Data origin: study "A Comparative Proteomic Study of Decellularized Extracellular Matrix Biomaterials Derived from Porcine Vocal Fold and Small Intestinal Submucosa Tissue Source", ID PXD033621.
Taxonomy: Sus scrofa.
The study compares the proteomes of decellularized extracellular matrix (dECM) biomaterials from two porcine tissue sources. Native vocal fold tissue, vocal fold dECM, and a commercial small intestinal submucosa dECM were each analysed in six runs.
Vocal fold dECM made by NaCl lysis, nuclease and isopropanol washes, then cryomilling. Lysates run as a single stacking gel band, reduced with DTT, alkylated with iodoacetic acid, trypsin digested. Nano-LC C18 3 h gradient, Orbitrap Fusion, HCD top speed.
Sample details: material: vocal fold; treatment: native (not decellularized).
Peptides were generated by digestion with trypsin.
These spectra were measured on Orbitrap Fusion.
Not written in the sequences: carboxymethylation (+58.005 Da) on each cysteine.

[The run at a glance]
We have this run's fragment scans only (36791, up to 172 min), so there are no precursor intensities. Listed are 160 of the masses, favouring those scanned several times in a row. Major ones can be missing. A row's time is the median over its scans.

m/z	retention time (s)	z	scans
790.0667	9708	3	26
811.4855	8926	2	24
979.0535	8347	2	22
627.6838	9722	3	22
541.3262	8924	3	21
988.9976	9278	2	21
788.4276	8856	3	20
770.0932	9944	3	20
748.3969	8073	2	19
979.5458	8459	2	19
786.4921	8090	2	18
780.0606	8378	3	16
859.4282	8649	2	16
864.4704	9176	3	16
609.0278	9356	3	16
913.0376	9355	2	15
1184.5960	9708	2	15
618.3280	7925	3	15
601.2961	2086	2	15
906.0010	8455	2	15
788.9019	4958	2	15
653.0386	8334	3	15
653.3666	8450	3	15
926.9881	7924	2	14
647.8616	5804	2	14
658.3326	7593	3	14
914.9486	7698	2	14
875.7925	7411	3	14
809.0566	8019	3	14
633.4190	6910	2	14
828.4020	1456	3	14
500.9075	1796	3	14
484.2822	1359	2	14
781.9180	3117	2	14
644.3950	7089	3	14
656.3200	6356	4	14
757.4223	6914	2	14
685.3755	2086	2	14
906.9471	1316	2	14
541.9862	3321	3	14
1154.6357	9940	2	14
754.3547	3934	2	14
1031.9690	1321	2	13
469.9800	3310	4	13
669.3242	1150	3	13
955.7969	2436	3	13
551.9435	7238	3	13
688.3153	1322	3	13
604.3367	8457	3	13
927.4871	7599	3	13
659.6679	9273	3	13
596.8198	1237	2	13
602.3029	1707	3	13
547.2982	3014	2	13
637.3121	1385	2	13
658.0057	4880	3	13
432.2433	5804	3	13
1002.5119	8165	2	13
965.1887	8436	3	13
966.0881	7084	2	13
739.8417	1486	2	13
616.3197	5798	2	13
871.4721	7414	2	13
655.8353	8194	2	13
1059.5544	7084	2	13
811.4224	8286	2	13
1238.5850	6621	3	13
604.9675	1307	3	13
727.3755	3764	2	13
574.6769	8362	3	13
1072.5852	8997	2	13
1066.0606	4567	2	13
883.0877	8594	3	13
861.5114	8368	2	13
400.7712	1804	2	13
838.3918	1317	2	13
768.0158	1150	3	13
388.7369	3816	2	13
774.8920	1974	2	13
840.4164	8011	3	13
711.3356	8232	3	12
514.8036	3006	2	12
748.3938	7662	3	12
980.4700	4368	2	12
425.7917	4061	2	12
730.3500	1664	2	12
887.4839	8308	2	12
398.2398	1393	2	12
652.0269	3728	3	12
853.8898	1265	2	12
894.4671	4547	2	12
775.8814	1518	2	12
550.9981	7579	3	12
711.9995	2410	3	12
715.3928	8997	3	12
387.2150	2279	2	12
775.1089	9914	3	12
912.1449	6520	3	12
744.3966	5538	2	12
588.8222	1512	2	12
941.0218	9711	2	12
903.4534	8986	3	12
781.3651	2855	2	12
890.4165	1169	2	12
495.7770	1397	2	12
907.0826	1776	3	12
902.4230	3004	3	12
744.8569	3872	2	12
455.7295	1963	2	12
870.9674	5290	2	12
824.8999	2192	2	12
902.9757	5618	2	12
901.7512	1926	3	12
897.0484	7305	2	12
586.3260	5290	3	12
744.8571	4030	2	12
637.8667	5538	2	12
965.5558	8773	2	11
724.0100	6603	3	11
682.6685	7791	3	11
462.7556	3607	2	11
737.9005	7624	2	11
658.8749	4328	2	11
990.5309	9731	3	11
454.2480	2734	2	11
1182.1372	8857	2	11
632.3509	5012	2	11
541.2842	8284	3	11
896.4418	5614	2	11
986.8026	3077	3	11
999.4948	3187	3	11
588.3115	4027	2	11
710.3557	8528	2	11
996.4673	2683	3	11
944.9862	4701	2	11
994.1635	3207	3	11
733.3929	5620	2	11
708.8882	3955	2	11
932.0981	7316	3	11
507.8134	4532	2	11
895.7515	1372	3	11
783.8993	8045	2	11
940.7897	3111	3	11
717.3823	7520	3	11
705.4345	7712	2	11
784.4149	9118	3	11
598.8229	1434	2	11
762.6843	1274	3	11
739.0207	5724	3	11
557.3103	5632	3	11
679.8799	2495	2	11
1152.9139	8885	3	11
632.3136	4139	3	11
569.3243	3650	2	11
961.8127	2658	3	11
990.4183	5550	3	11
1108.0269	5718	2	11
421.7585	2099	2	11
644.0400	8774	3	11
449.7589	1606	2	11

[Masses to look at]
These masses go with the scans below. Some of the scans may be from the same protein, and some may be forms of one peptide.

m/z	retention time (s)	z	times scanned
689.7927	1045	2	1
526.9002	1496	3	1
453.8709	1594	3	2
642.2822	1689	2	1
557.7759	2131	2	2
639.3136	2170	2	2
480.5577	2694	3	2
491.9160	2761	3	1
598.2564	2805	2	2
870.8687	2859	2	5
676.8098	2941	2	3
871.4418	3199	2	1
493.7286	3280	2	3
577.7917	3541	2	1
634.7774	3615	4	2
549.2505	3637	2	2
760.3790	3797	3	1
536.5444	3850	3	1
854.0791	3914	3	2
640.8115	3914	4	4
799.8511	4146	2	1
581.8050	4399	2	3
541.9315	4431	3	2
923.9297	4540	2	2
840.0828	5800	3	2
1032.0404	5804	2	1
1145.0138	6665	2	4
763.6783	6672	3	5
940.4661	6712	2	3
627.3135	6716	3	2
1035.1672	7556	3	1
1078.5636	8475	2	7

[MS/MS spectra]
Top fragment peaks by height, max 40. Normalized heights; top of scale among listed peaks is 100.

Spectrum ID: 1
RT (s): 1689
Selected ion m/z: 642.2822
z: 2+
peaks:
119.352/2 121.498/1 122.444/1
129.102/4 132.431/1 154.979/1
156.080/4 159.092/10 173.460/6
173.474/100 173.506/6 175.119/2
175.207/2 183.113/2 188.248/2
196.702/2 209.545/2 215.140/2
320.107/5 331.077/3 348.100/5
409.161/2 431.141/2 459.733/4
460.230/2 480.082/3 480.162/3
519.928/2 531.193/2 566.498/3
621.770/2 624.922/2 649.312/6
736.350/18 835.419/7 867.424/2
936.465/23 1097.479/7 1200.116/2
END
Rank 1: WCTVSSQEASK
Est. probability: 99%
From: a variant or close relative of Serotransferrin (TF, P09571)
Explained peaks:
y1-H2O 129.102
imm W 159.092
a2 320.107
b2 348.100
b3-H2O 431.141
y9-H2O²⁺ 459.733
y9-NH3²⁺ 460.230
y6 649.312
y7 736.350
y8 835.419
y9 936.465
y10 1097.479

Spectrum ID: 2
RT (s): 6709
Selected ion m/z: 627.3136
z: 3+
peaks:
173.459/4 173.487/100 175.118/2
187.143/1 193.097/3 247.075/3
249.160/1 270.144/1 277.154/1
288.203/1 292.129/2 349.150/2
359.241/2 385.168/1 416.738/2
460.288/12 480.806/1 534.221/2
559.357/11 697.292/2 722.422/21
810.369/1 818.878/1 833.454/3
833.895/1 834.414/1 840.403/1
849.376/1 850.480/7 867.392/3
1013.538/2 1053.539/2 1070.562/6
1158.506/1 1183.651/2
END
Rank 1: MDSSLYLGYQYVTALR
Est. probability: 99%
From: Serotransferrin (TF, P09571)
Explained peaks:
y1 175.118
b2 247.075
internal-LY-CO 249.160
internal-LY 277.154
y2 288.203
internal-YQ 292.129
internal-GYQ 349.150
y3 359.241
y7-H2O²⁺ 416.738
y4 460.288
b5 534.221
y5 559.357
b6 697.292
y6 722.422
b7 810.369
y7-NH3 833.454
b8-H2O 849.376
y7 850.480
b8 867.392
y8 1013.538
y9-NH3 1053.539
y9 1070.562
b10 1158.506
y10 1183.651

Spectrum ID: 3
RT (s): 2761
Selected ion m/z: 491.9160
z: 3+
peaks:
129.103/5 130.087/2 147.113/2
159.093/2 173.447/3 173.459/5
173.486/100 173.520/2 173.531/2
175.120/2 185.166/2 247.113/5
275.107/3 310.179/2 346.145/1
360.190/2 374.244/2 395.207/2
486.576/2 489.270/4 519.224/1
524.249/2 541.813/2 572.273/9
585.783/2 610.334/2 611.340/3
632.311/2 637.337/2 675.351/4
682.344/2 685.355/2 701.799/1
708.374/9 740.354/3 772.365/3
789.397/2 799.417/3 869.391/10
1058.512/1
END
Rank 1: KSSGPDLNWN(deam)NLK
Est. probability: 95%
From: Serotransferrin (TF, P09571)
Explained peaks:
y1-H2O 129.103
y1-NH3 130.087
y1 147.113
imm W 159.093
b4 360.190
y3 374.244
y6²⁺ 395.207
y4 489.270
b6 572.273
y5 675.351
b7 685.355
y6-NH3 772.365
y6 789.397

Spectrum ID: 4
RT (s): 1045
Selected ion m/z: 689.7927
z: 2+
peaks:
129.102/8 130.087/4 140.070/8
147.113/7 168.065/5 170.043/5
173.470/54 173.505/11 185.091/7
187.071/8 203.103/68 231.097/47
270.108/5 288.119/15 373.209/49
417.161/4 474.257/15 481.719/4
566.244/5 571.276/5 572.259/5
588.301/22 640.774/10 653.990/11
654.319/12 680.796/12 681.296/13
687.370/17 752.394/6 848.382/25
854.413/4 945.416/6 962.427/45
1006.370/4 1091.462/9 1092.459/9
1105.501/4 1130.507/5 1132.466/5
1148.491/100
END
Rank 1: TEGENCVNTPEK
Est. probability: 99%
From: Serotransferrin (TF, P09571)
Explained peaks:
y1-H2O 129.102
y1-NH3 130.087
y1 147.113
internal-EG 187.071
a2 203.103
b2 231.097
b3-H2O 270.108
b3 288.119
y3 373.209
b4 417.161
y4 474.257
y8²⁺ 481.719
y5-NH3 571.276
y5 588.301
p-H2O²⁺ 680.796
p-H2O²⁺+i 681.296
y6 687.370
y7 848.382
y8 962.427
b9 1006.370
y9 1091.462
y9+i 1092.459
y10 1148.491

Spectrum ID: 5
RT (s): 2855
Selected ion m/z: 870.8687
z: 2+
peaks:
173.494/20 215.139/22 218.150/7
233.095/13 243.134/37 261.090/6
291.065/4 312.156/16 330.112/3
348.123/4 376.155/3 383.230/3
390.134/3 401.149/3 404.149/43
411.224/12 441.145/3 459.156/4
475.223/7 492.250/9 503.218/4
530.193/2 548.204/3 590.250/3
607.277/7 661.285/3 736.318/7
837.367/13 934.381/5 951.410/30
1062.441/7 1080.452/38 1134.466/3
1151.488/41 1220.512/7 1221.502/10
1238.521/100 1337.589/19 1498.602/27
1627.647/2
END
Rank 1: IECVSAENTEDCIAK
Est. probability: 99%
From: Serotransferrin (TF, P09571)
Explained peaks:
a2 215.139
y2 218.150
internal-CV-CO 233.095
b2 243.134
internal-CV 261.090
internal-EC 291.065
internal-CVS-H2O 330.112
internal-CVS 348.123
a3 376.155
internal-ECV 390.134
b3 404.149
y4-NH3 475.223
y4 492.250
b4 503.218
b5 590.250
y5 607.277
b6 661.285
y6 736.318
y7 837.367
y8-NH3 934.381
y8 951.410
y9-H2O 1062.441
y9 1080.452
b10 1134.466
y10 1151.488
y11-H2O 1220.512
y11-NH3 1221.502
y11 1238.521
y12 1337.589
y13 1498.602
y14 1627.647

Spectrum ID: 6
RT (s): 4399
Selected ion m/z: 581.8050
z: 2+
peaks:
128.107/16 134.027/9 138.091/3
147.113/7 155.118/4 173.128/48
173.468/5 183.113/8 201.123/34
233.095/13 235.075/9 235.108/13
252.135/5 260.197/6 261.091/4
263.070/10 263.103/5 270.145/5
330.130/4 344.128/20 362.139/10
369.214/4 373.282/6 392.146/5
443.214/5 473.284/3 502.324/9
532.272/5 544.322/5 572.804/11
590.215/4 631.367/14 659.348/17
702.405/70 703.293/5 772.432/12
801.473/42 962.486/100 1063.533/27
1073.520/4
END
Rank 1: VTCVAEELLK
Est. probability: 99%
From: Serotransferrin (TF, P09571)
Explained peaks:
y1 147.113
a2 173.128
b2-H2O 183.113
b2 201.123
internal-CV-CO 233.095
internal-TC-CO 235.075
y2 260.197
internal-CV 261.091
internal-TC 263.070
internal-AEE 330.130
b3-H2O 344.128
b3 362.139
y3 373.282
internal-AEEL 443.214
y4 502.324
y9²⁺ 532.272
p-H2O²⁺ 572.804
y5 631.367
y6 702.405
y7 801.473
y8 962.486
y9 1063.533

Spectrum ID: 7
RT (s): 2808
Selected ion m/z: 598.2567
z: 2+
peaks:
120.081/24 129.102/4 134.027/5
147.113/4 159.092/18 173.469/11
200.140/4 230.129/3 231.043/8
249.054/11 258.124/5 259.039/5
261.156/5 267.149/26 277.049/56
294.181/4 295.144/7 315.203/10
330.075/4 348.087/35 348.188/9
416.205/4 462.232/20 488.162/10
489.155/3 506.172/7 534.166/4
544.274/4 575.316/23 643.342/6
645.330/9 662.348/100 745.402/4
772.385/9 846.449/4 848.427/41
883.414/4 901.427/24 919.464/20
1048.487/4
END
Rank 1: CDAWSINSGGK
Est. probability: 99%
From: Serotransferrin (TF, P09571)
Explained peaks:
y1-H2O 129.102
a1 134.027
y1 147.113
imm W 159.092
internal-AW-CO 230.129
a2 249.054
internal-AW 258.124
b2-H2O 259.039
y3 261.156
b2 277.049
b3-H2O 330.075
b3 348.087
y4 348.188
y8-NH3²⁺ 416.205
y5 462.232
a4 506.172
b4 534.166
y6 575.316
y7 662.348
y8 848.427
y9 919.464

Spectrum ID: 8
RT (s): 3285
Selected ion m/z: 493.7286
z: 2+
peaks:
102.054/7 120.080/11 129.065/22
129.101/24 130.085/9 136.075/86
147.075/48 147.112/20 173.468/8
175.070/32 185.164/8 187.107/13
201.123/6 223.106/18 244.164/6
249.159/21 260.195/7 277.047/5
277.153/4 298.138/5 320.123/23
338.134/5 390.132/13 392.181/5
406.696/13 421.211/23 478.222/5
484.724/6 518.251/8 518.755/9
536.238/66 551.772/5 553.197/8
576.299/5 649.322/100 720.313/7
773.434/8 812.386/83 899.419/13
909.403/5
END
Rank 1: SSYLDCIK
Est. probability: 99%
From: Serotransferrin (TF, P09571)
Explained peaks:
y1-H2O 129.101
y1-NH3 130.085
imm Y 136.075
a2 147.075
y1 147.112
b2 175.070
internal-YL-CO 249.159
y2 260.195
internal-DC 277.047
internal-YL 277.153
b3-H2O 320.123
b3 338.134
internal-LDC 390.132
internal-YLD 392.181
y6²⁺ 406.696
y3 421.211
p-H2O²⁺ 484.724
y4 536.238
internal-YLDC 553.197
y5 649.322
y6 812.386
y7 899.419

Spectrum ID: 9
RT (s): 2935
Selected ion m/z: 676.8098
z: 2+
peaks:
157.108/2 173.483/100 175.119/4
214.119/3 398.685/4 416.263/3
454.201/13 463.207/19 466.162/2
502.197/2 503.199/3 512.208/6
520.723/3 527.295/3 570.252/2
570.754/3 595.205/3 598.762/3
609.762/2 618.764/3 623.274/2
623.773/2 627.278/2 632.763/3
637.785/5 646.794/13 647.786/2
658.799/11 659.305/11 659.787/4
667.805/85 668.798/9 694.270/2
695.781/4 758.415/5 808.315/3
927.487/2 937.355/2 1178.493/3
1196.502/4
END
Rank 1: RPCERSNGYGR
Est. probability: 60%
From: Chromodomain helicase DNA binding protein 9 (A0A4X1U296), if the peptide is right
Explained peaks:
y1-H2O 157.108
y1 175.119
y10²⁺ 598.762
p-H2O²⁺ 667.805
b10 1178.493
y10 1196.502

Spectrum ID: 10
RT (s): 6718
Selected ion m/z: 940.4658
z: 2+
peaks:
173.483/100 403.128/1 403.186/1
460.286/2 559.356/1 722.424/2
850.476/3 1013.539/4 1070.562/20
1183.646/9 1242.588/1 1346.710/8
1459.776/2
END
The same neutral mass as scan 2, at another charge and at about the same time. Recurring here: scan 2's y4, y5, y6, y7, y8, y9 and y10.
Rank 1: MDSSLYLGYQYVTALR
Est. probability: 99%
From: Serotransferrin (TF, P09571)
Explained peaks:
b4-H2O 403.128
y4 460.286
y5 559.356
y6 722.424
y7 850.476
y8 1013.539
y9 1070.562
y10 1183.646
y11 1346.710

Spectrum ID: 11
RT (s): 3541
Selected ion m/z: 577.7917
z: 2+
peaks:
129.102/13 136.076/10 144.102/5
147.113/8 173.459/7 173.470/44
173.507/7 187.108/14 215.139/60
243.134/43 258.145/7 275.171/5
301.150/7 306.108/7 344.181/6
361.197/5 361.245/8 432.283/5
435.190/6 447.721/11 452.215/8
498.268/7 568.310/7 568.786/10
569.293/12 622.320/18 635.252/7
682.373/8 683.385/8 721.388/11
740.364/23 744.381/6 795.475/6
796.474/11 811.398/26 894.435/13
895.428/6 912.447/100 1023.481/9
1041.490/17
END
Rank 1: IETACFATIK
Est. probability: 99%
From: Isocitrate dehydrogenase [NAD] subunit alpha, mitochondrial (IDH3A, P56471)
Explained peaks:
y1-H2O 129.102
y1 147.113
a2 215.139
b2 243.134
b3 344.181
y3 361.245
y4 432.283
y8-H2O²⁺ 447.721
p-H2O²⁺ 568.786
p-H2O²⁺+i 569.293
y6 740.364
y7 811.398
y8-H2O 894.435
y8-NH3 895.428
y8 912.447
y9-H2O 1023.481
y9 1041.490

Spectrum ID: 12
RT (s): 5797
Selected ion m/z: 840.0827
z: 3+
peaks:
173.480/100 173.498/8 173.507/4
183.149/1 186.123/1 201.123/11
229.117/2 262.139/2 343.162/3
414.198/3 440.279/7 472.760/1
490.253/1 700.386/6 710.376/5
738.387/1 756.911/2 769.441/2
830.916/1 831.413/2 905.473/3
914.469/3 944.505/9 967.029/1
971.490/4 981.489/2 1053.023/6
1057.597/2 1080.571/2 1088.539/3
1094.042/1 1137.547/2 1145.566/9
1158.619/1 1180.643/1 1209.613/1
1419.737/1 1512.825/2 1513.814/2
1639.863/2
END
Rank 1: DINAYNGEEPKETLPFPIIDDK
Est. probability: 99%
From: Peroxiredoxin-6 (PRDX6, Q9TSX9)
Explained peaks:
a2 201.123
b2 229.117
y2 262.139
b3 343.162
b4 414.198
y8²⁺ 472.760
y4 490.253
y6 700.386
y13²⁺ 756.911
y16-H2O²⁺ 905.473
y16²⁺ 914.469
y8 944.505
y17²⁺ 971.490
y18²⁺ 1053.023
y9 1057.597
y19²⁺ 1088.539
y20²⁺ 1145.566
y13 1512.825

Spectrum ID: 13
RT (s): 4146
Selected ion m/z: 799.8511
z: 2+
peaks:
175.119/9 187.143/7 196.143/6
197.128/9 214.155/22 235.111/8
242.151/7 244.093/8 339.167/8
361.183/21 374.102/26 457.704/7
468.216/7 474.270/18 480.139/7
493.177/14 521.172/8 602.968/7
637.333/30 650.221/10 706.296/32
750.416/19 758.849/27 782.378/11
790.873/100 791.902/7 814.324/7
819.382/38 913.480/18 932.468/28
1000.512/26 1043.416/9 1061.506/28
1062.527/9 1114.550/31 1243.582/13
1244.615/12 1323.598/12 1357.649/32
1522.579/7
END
Rank 1: QM(ox)DFELLCQNGAR
Est. probability: 99%
From: Serotransferrin (TF, P09571)
Explained peaks:
y1 175.119
b3-NH3 374.102
b4-NH3 521.172
b5-NH3 650.221
y6 706.296
y7 819.382
y8 932.468
y9 1061.506
y11 1323.598
Probable second peptide in the scan: QLNENSYLYLGER, charge 2, m/z 799.89; its peaks: b2 242.151, y3 361.183, y4 474.270, y5 637.333, y6 750.416, y7 913.480, y8 1000.512, y9 1114.550, y11 1357.649

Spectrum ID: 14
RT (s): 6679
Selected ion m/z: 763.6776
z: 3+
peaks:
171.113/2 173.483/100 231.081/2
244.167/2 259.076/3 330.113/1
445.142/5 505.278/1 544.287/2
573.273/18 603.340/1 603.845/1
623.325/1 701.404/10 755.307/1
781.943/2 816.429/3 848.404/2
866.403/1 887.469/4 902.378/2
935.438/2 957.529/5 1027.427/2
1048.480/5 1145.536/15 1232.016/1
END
Rank 1: AVASFFSSSCVPCADPVNFPK
Est. probability: 90%
From: Serotransferrin (TF, P09571)
Explained peaks:
b2 171.113
y2 244.167
internal-PCA 330.113
internal-PCAD 445.142
y4 505.278
y10²⁺ 573.273
b6 623.325
y6 701.404
y7 816.429
b9-H2O 866.403
y8 887.469
b10-H2O 1027.427
y9 1048.480
y10 1145.536

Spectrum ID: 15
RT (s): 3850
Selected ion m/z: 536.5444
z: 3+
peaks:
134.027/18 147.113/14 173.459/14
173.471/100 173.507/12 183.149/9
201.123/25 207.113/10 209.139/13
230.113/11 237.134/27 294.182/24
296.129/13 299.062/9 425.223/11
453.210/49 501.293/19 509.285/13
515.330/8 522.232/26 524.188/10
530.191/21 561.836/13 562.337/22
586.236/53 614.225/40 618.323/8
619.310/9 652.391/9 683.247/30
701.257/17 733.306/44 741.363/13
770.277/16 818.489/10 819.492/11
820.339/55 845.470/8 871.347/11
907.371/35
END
Rank 1: HVTDCSSSFCMFK
Est. probability: 99%
From: Serotransferrin (TF, P09571)
Explained peaks:
y1 147.113
internal-VT 201.123
a2 209.139
b2 237.134
y2 294.182
y3 425.223
b4 453.210
y4 586.236
b5 614.225
b6-H2O 683.247
b6 701.257
y5 733.306
b7-H2O 770.277
y6 820.339
y7 907.371

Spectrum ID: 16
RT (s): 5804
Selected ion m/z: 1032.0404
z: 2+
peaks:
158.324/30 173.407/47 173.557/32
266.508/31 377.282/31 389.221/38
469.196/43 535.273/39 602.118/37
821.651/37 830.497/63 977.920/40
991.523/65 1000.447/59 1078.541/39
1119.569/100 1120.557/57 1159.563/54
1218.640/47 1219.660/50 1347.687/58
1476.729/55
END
Rank 1: VVIFQEEVQCPTSLSVVK
Est. probability: 90%
From: Muscle-restricted coiled-coil protein (A0A8D0MW64)
Explained peaks:
internal-IFQ 389.221
y8 830.497
y9 991.523
y10 1119.569
y11 1218.640
y12 1347.687
y13 1476.729

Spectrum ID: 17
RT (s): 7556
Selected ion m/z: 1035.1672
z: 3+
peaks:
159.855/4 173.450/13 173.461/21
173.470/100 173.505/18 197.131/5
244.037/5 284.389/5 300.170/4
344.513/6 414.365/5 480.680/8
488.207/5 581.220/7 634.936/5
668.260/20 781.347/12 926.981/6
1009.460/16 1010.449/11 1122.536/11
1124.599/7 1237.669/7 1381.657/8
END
Rank 1: DAAPVLEGLKEEEITQEEIDLLSDACSK
Est. probability: 60%
From: Mitochondrial proton/calcium exchanger protein (A0A4X1T0Y5), if the peptide is right
Explained peaks:
y5 581.220
y6 668.260
y7 781.347
b17²⁺ 926.981
y9 1009.460
y10 1122.536

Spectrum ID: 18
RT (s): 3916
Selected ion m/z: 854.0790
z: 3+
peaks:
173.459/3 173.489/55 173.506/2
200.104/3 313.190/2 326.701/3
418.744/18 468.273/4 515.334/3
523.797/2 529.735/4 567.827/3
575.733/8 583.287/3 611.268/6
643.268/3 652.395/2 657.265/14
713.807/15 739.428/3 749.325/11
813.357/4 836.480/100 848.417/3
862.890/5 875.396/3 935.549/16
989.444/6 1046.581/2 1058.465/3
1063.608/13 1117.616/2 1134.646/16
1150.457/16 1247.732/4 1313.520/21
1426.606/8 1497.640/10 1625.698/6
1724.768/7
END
Rank 1: RPVDDYENCYLAQVPSHAVVAR
Est. probability: 99%
From: Serotransferrin (TF, P09571) (or a close relative)
Explained peaks:
internal-AQ 200.104
internal-LAQ 313.190
y6²⁺ 326.701
y8²⁺ 418.744
y5 515.334
y10-NH3²⁺ 523.797
y11²⁺ 567.827
b9²⁺ 575.733
b5 583.287
y6 652.395
b10²⁺ 657.265
b11²⁺ 713.807
y7 739.428
b12²⁺ 749.325
b13²⁺ 813.357
y8 836.480
p-NH3³⁺ 848.417
b14²⁺ 862.890
b7 875.396
y9 935.549
b8 989.444
y10-NH3 1046.581
y10 1063.608
y11-NH3 1117.616
y11 1134.646
b9 1150.457
y12 1247.732
b10 1313.520
b11 1426.606
b12 1497.640
b13 1625.698
b14 1724.768

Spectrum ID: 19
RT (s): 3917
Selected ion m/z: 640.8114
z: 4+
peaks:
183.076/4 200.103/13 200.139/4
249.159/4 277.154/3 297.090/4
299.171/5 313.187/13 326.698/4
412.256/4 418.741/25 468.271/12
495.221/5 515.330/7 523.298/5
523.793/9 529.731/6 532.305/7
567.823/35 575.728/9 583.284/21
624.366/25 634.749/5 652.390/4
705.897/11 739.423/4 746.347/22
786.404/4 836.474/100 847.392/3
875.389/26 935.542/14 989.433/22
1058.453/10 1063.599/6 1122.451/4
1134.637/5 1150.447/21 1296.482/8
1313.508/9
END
The same neutral mass as scan 18, at another charge and at about the same time. The peaks in common include that scan's y6²⁺, y7, y8, y8²⁺, y9, y10, y11 and y11²⁺.
Rank 1: RPVDDYENCYLAQVPSHAVVAR
Est. probability: 99%
From: Serotransferrin (TF, P09571) (or a close relative)
Explained peaks:
internal-AQ 200.103
internal-YL-CO 249.159
internal-YL 277.154
internal-AQV 299.171
internal-LAQ 313.187
y6²⁺ 326.698
internal-LAQV 412.256
y8²⁺ 418.741
y9²⁺ 468.271
b8²⁺ 495.221
y5 515.330
y10-H2O²⁺ 523.298
y10-NH3²⁺ 523.793
y10²⁺ 532.305
y11²⁺ 567.823
b9²⁺ 575.728
b5 583.284
y12²⁺ 624.366
y6 652.390
y13²⁺ 705.897
y7 739.423
b6 746.347
y14²⁺ 786.404
y8 836.474
a7 847.392
b7 875.389
y9 935.542
b8 989.433
y10 1063.599
a9 1122.451
y11 1134.637
b9 1150.447
b10-NH3 1296.482
b10 1313.508

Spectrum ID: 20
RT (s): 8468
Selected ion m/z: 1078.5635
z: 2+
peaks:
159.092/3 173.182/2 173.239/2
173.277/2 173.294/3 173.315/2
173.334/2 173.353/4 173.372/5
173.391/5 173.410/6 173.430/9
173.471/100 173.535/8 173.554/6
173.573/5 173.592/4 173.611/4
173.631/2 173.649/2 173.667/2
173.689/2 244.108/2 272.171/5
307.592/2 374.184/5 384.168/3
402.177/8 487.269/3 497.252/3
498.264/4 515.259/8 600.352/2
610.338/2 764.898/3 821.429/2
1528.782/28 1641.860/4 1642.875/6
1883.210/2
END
Rank 1: SAGWIIPMGLLYDQLPEPR
Est. probability: 90%
From: Serotransferrin (TF, P09571)
Explained peaks:
imm W 159.092
y2 272.171
b4-H2O 384.168
b4 402.177
b5-H2O 497.252
y4 498.264
b5 515.259
b6-H2O 610.338
y13²⁺ 764.898
y14²⁺ 821.429
y13 1528.782
y14 1641.860
y14+i 1642.875

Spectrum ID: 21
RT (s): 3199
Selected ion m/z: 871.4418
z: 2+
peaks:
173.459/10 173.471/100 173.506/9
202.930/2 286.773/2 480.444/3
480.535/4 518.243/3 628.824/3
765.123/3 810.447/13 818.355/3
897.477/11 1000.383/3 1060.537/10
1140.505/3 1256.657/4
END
Rank 1: LEEGGPVYSPPAEAAVR
Est. probability: 90%
From: Mitochondrial proton/calcium exchanger protein (A0A4X1T0Y5)
Explained peaks:
y12²⁺ 628.824
y8 810.447
y9 897.477
y10 1060.537
y12 1256.657

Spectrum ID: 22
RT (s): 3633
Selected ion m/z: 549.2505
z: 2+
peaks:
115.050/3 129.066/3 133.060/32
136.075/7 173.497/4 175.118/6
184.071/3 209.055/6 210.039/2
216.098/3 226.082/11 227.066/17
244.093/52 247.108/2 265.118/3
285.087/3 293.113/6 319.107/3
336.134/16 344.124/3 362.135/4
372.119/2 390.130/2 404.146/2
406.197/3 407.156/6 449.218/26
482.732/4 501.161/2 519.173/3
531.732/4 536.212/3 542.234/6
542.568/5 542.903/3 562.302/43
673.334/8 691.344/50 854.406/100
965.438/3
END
Rank 1: DQYELLCR
Est. probability: 99%
From: Serotransferrin (TF, P09571)
Explained peaks:
imm Y 136.075
y1 175.118
a2 216.098
b2-H2O 226.082
b2-NH3 227.066
b2 244.093
internal-YE-CO 265.118
internal-YE 293.113
y2-NH3 319.107
y2 336.134
b3-NH3 390.130
internal-YEL 406.197
b3 407.156
y3 449.218
y7-H2O²⁺ 482.732
b4-NH3 519.173
y4 562.302
y5-H2O 673.334
y5 691.344
y6 854.406
y7-NH3 965.438

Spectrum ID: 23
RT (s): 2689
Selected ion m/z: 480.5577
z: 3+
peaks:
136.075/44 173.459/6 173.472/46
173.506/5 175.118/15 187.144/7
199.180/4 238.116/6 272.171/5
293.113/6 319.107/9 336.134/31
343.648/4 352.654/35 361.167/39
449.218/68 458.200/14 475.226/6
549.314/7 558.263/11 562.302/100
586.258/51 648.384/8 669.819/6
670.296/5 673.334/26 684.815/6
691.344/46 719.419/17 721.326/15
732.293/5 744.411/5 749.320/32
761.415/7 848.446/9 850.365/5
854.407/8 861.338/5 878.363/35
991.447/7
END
Relative to scan 22, this peptide measures about 342.16 Da heavier. Recurring here: scan 22's y1, y2, y3, y4, y5 and y6. Shifted by that mass: scan 22's b2 to 586.258 (b5 here), b3 to 749.320 (b6 here).
Rank 1: ADRDQYELLCR
Est. probability: 99%
From: Serotransferrin (TF, P09571)
Explained peaks:
imm Y 136.075
y1 175.118
internal-YE 293.113
y2-NH3 319.107
y2 336.134
y3 449.218
b4 458.200
a5 558.263
y4 562.302
b5 586.258
y5-H2O 673.334
y10²⁺ 684.815
y5 691.344
a6 721.326
b6-NH3 732.293
b6 749.320
a7 850.365
y6 854.407
b7-NH3 861.338
b7 878.363
b8 991.447

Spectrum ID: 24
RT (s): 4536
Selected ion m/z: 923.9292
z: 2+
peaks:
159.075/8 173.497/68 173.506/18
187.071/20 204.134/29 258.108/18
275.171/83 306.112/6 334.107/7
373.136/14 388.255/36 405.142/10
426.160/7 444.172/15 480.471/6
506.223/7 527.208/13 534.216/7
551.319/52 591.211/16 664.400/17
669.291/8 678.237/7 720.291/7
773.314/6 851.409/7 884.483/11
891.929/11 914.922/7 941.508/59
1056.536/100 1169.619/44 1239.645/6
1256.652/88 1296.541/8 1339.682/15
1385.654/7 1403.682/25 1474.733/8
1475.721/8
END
Rank 1: GEADAM(ox)SLDGGYIYIAGK
Est. probability: 65%
Next best: GEADAM(ox)SLDGGYLYIAGK (30%)
From: Serotransferrin (TF, P09571)
Explained peaks (top candidate):
a2 159.075
b2 187.071
y2 204.134
b3 258.108
y3 275.171
internal-AM(ox)S 306.112
internal-DAM(ox) 334.107
b4 373.136
y4 388.255
internal-ADAM(ox) 405.142
b5-H2O 426.160
b5 444.172
b6-CH4SO 527.208
y5 551.319
b6 591.211
y6 664.400
b7 678.237
b8-H2O 773.314
y8 884.483
p-CH4SO²⁺ 891.929
p-H2O²⁺ 914.922
y9 941.508
y10 1056.536
y11 1169.619
y12 1256.652
b13 1296.541
y13-CH4SO 1339.682
y13 1403.682
y14 1474.733

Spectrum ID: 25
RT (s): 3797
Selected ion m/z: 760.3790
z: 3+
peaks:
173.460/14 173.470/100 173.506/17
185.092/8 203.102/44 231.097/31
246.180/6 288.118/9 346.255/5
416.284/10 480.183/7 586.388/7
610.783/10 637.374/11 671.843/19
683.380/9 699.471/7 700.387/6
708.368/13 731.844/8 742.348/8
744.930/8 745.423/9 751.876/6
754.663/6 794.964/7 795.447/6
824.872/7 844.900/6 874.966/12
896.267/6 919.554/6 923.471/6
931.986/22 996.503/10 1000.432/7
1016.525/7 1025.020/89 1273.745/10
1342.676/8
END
Relative to scan 4, this peptide measures about 900.54 Da heavier. Recurring here: that scan's b2 and b3. Shifted by that mass, divided by the ion's charge: scan 4's y3 to 1273.745 (y12 here), y8²⁺ to 931.986 (y17²⁺ here).
Rank 1: TEGENCVNTPEKGYLAVAVVK
Est. probability: 99%
From: Serotransferrin (TF, P09571)
Explained peaks:
a2 203.102
b2 231.097
y2 246.180
b3 288.118
y4 416.284
y6 586.388
y12²⁺ 637.374
y7 699.471
y14²⁺ 744.930
y16²⁺ 874.966
y9 919.554
y17-NH3²⁺ 923.471
y17²⁺ 931.986
y18²⁺ 996.503
y19²⁺ 1025.020
y12 1273.745

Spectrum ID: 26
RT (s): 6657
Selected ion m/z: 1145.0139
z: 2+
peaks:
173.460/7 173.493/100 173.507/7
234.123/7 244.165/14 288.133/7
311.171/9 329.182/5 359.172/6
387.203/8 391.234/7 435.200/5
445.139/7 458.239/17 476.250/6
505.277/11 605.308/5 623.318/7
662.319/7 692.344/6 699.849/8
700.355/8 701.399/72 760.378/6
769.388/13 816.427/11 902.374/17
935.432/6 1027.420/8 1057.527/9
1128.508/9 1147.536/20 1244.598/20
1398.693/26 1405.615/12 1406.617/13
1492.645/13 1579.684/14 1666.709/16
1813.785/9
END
The same neutral mass as scan 14, in a different charge state and at about the same time. The peaks in common include scan 14's b6, y2, y4, y6 and y7.
Rank 1: AVASFFSSSCVPCADPVNFPK
Est. probability: 99%
From: Serotransferrin (TF, P09571)
Explained peaks:
y2 244.165
b4-H2O 311.171
b4 329.182
internal-NFP 359.172
y3 391.234
internal-PCAD 445.139
b5-H2O 458.239
b5 476.250
y4 505.277
b6-H2O 605.308
b6 623.318
b7-H2O 692.344
y6 701.399
y7 816.427
b10-H2O 1027.420
y10-NH3 1128.508
y11 1244.598
y12 1405.615
y12+i 1406.617
y13 1492.645
y14 1579.684
y15 1666.709
y16 1813.785

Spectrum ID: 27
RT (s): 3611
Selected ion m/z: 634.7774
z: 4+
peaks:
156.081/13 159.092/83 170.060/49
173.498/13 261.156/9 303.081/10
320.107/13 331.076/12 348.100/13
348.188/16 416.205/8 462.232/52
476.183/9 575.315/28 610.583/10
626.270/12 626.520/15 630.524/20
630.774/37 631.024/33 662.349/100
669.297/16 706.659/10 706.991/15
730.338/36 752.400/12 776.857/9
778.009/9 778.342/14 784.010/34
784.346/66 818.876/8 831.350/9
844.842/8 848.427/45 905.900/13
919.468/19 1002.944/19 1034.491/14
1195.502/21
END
Against scan 7, this peptide measures about 1340.58 Da heavier. The peaks in common include that scan's y3, y4, y5, y6, y7, y8 and y9.
Rank 1: WCAIGHEETQKCDAWSINSGGK
Est. probability: 99%
From: Serotransferrin (TF, P09571)
Explained peaks:
imm W 159.092
y3 261.156
a2 320.107
b2 348.100
y4 348.188
y8-NH3²⁺ 416.205
y5 462.232
internal-KCDA 476.183
y6 575.315
p-NH3⁴⁺ 630.524
p-NH3⁴⁺+i 630.774
p-NH3⁴⁺+2i 631.024
y7 662.349
y19³⁺ 706.659
y19³⁺+i 706.991
y20³⁺ 730.338
y14²⁺ 776.857
y21³⁺ 784.010
y21³⁺+i 784.346
b14²⁺ 844.842
y8 848.427
y16²⁺ 905.900
y9 919.468
y18²⁺ 1002.944
y10 1034.491
y11 1195.502

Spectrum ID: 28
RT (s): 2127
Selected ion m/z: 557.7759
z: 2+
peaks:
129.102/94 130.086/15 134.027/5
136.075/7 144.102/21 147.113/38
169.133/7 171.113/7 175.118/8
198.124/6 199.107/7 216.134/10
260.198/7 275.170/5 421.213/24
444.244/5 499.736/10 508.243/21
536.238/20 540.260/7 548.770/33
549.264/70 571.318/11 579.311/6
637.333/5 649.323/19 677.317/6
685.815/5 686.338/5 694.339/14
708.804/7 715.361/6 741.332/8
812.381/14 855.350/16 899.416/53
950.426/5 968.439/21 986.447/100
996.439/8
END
Relative to scan 8, the neutral mass is about 128.09 Da heavier. Recurring here: scan 8's y1, y2, y3, y4, y5, y6 and y7.
Rank 1: KSSYLDCIK
Est. probability: 99%
From: Serotransferrin (TF, P09571)
Explained peaks:
y1-H2O 129.102
y1-NH3 130.086
imm Y 136.075
y1 147.113
b2-H2O 198.124
b2-NH3 199.107
b2 216.134
y2 260.198
a3 275.170
y3 421.213
y4 536.238
p-H2O²⁺ 548.770
p-NH3²⁺ 549.264
b5 579.311
y5 649.323
b6-NH3 677.317
b6 694.339
y6 812.381
b7 855.350
y7 899.416
b8-H2O 950.426
b8 968.439
y8 986.447

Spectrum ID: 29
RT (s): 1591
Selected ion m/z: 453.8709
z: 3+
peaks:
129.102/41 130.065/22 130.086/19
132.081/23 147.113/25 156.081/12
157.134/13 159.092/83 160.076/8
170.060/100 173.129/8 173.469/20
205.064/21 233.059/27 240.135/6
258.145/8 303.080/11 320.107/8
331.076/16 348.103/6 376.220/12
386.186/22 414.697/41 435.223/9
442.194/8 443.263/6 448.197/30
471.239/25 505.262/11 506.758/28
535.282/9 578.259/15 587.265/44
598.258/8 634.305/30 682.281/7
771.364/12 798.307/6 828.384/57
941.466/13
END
Rank 1: WCAIGHEETQK
Est. probability: 99%
From: Serotransferrin (TF, P09571)
Explained peaks:
y1-H2O 129.102
y1-NH3 130.086
y1 147.113
imm W 159.092
internal-CA-CO 205.064
internal-CA 233.059
y2-NH3 258.145
a2 320.107
b2 348.103
y3 376.220
y6²⁺ 386.186
y7²⁺ 414.697
p-NH3³⁺ 448.197
y8²⁺ 471.239
y4 505.262
y9²⁺ 506.758
y10-H2O²⁺ 578.259
y10²⁺ 587.265
y5 634.305
y6 771.364
y7 828.384
y8 941.466

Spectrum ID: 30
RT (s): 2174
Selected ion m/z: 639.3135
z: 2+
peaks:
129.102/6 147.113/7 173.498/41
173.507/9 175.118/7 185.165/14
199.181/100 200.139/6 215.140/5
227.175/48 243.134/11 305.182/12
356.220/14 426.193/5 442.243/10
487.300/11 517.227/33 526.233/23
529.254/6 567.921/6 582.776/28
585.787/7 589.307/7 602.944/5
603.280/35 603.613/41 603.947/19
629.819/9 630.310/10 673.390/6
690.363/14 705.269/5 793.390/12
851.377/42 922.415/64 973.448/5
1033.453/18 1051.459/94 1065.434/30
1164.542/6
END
Rank 1: LLEACTFHSAK
Est. probability: 99%
From: Serotransferrin (TF, P09571)
Explained peaks:
y1-H2O 129.102
y1 147.113
a2 199.181
y2-H2O 200.139
internal-LE-CO 215.140
b2 227.175
internal-LE 243.134
y3 305.182
b3 356.220
y7²⁺ 426.193
y4 442.243
y9-H2O²⁺ 517.227
y9²⁺ 526.233
y10²⁺ 582.776
y5 589.307
p-H2O²⁺ 630.310
y6 690.363
y7 851.377
y8 922.415
b8 973.448
y9-H2O 1033.453
y9 1051.459
y10 1164.542

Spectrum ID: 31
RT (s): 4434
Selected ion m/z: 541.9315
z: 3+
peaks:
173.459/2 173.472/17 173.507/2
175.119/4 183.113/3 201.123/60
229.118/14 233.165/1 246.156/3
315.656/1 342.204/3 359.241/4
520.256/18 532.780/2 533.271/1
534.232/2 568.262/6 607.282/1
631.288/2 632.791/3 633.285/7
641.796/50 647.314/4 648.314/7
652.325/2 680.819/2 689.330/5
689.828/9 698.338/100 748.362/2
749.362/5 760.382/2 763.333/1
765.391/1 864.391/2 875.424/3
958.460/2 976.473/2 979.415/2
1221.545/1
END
Rank 1: DLLFRDDTQCLAR
Est. probability: 99%
From: Serotransferrin (TF, P09571)
Explained peaks:
y1 175.119
a2 201.123
b2 229.118
y2 246.156
b3 342.204
y3 359.241
y4 520.256
internal-FRDD 534.232
y9²⁺ 568.262
y5-NH3 631.288
y10-H2O²⁺ 632.791
y10²⁺ 641.796
y5 648.314
b11-H2O²⁺ 680.819
y11-H2O²⁺ 689.330
y11²⁺ 698.338
y6 749.362
y7 864.391
b7 875.424
b8-H2O 958.460
b8 976.473
y8 979.415

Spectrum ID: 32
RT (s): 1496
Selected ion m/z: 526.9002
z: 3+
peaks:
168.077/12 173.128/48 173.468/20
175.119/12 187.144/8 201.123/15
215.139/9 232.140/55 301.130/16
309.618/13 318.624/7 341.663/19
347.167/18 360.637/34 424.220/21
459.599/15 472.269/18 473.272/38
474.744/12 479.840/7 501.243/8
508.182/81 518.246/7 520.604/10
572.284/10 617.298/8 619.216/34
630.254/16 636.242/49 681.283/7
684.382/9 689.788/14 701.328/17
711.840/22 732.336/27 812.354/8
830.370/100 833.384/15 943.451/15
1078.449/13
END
Rank 1: TVYHAEEIQCN(deam)GR
Est. probability: 99%
From: Cysteine and glycine rich protein 3 (CSRP3, F6Q6A7)
Explained peaks:
a2 173.128
y1 175.119
b2 201.123
y2 232.140
internal-YH 301.130
y5²⁺ 318.624
y3 347.167
b4 501.243
y4 508.182
b5 572.284
y5-NH3 619.216
y5 636.242
y11²⁺ 689.788
b6 701.328
b7-H2O 812.354
b7 830.370
b8 943.451
y9 1078.449

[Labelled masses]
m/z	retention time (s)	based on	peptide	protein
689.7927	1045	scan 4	TEGENCVNTPEK	TF
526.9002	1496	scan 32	TVYHAEEIQCN(deam)GR	CSRP3
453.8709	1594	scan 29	WCAIGHEETQK	TF
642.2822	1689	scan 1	WCTVSSQEASK	a variant or close relative of TF
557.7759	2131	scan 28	KSSYLDCIK	TF
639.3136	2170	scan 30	LLEACTFHSAK	TF
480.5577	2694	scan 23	ADRDQYELLCR	TF
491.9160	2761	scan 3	KSSGPDLNWN(deam)NLK	TF
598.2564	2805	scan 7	CDAWSINSGGK	TF
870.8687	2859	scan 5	IECVSAENTEDCIAK	TF
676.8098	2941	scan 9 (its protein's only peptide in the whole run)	RPCERSNGYGR (uncertain)	Chromodomain helicase DNA binding protein 9 (A0A4X1U296), if the peptide is right (rests on one peptide)
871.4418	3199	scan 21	LEEGGPVYSPPAEAAVR	Mitochondrial proton/calcium exchanger protein (A0A4X1T0Y5)
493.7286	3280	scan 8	SSYLDCIK	TF
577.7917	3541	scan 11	IETACFATIK	IDH3A
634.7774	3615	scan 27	WCAIGHEETQKCDAWSINSGGK	TF
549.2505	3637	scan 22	DQYELLCR	TF
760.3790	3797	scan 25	TEGENCVNTPEKGYLAVAVVK	TF
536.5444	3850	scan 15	HVTDCSSSFCMFK	TF
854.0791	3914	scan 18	RPVDDYENCYLAQVPSHAVVAR	TF (or a close relative)
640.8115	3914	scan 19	RPVDDYENCYLAQVPSHAVVAR	TF (or a close relative)
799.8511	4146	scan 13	QM(ox)DFELLCQNGAR	TF
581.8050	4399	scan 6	VTCVAEELLK	TF
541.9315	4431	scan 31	DLLFRDDTQCLAR	TF
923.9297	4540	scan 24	GEADAM(ox)SLDGGYIYIAGK (I or L uncertain)	TF
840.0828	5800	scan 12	DINAYNGEEPKETLPFPIIDDK	PRDX6
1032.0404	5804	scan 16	VVIFQEEVQCPTSLSVVK	Muscle-restricted coiled-coil protein (A0A8D0MW64)
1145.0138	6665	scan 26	AVASFFSSSCVPCADPVNFPK	TF
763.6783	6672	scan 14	AVASFFSSSCVPCADPVNFPK	TF
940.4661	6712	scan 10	MDSSLYLGYQYVTALR	TF
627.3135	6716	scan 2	MDSSLYLGYQYVTALR	TF
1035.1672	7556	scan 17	DAAPVLEGLKEEEITQEEIDLLSDACSK (uncertain)	Mitochondrial proton/calcium exchanger protein (A0A4X1T0Y5), if the peptide is right
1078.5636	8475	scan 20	SAGWIIPMGLLYDQLPEPR	TF

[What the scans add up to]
- Scans 1, 2, 3, 4, 5, 6, 7, 8, 10, 13, 14, 15, 18, 19, 20, 22, 23, 24, 25, 26, 27, 28, 29, 30 and 31: 22 peptides of Serotransferrin (TF, P09571) or of its close relatives.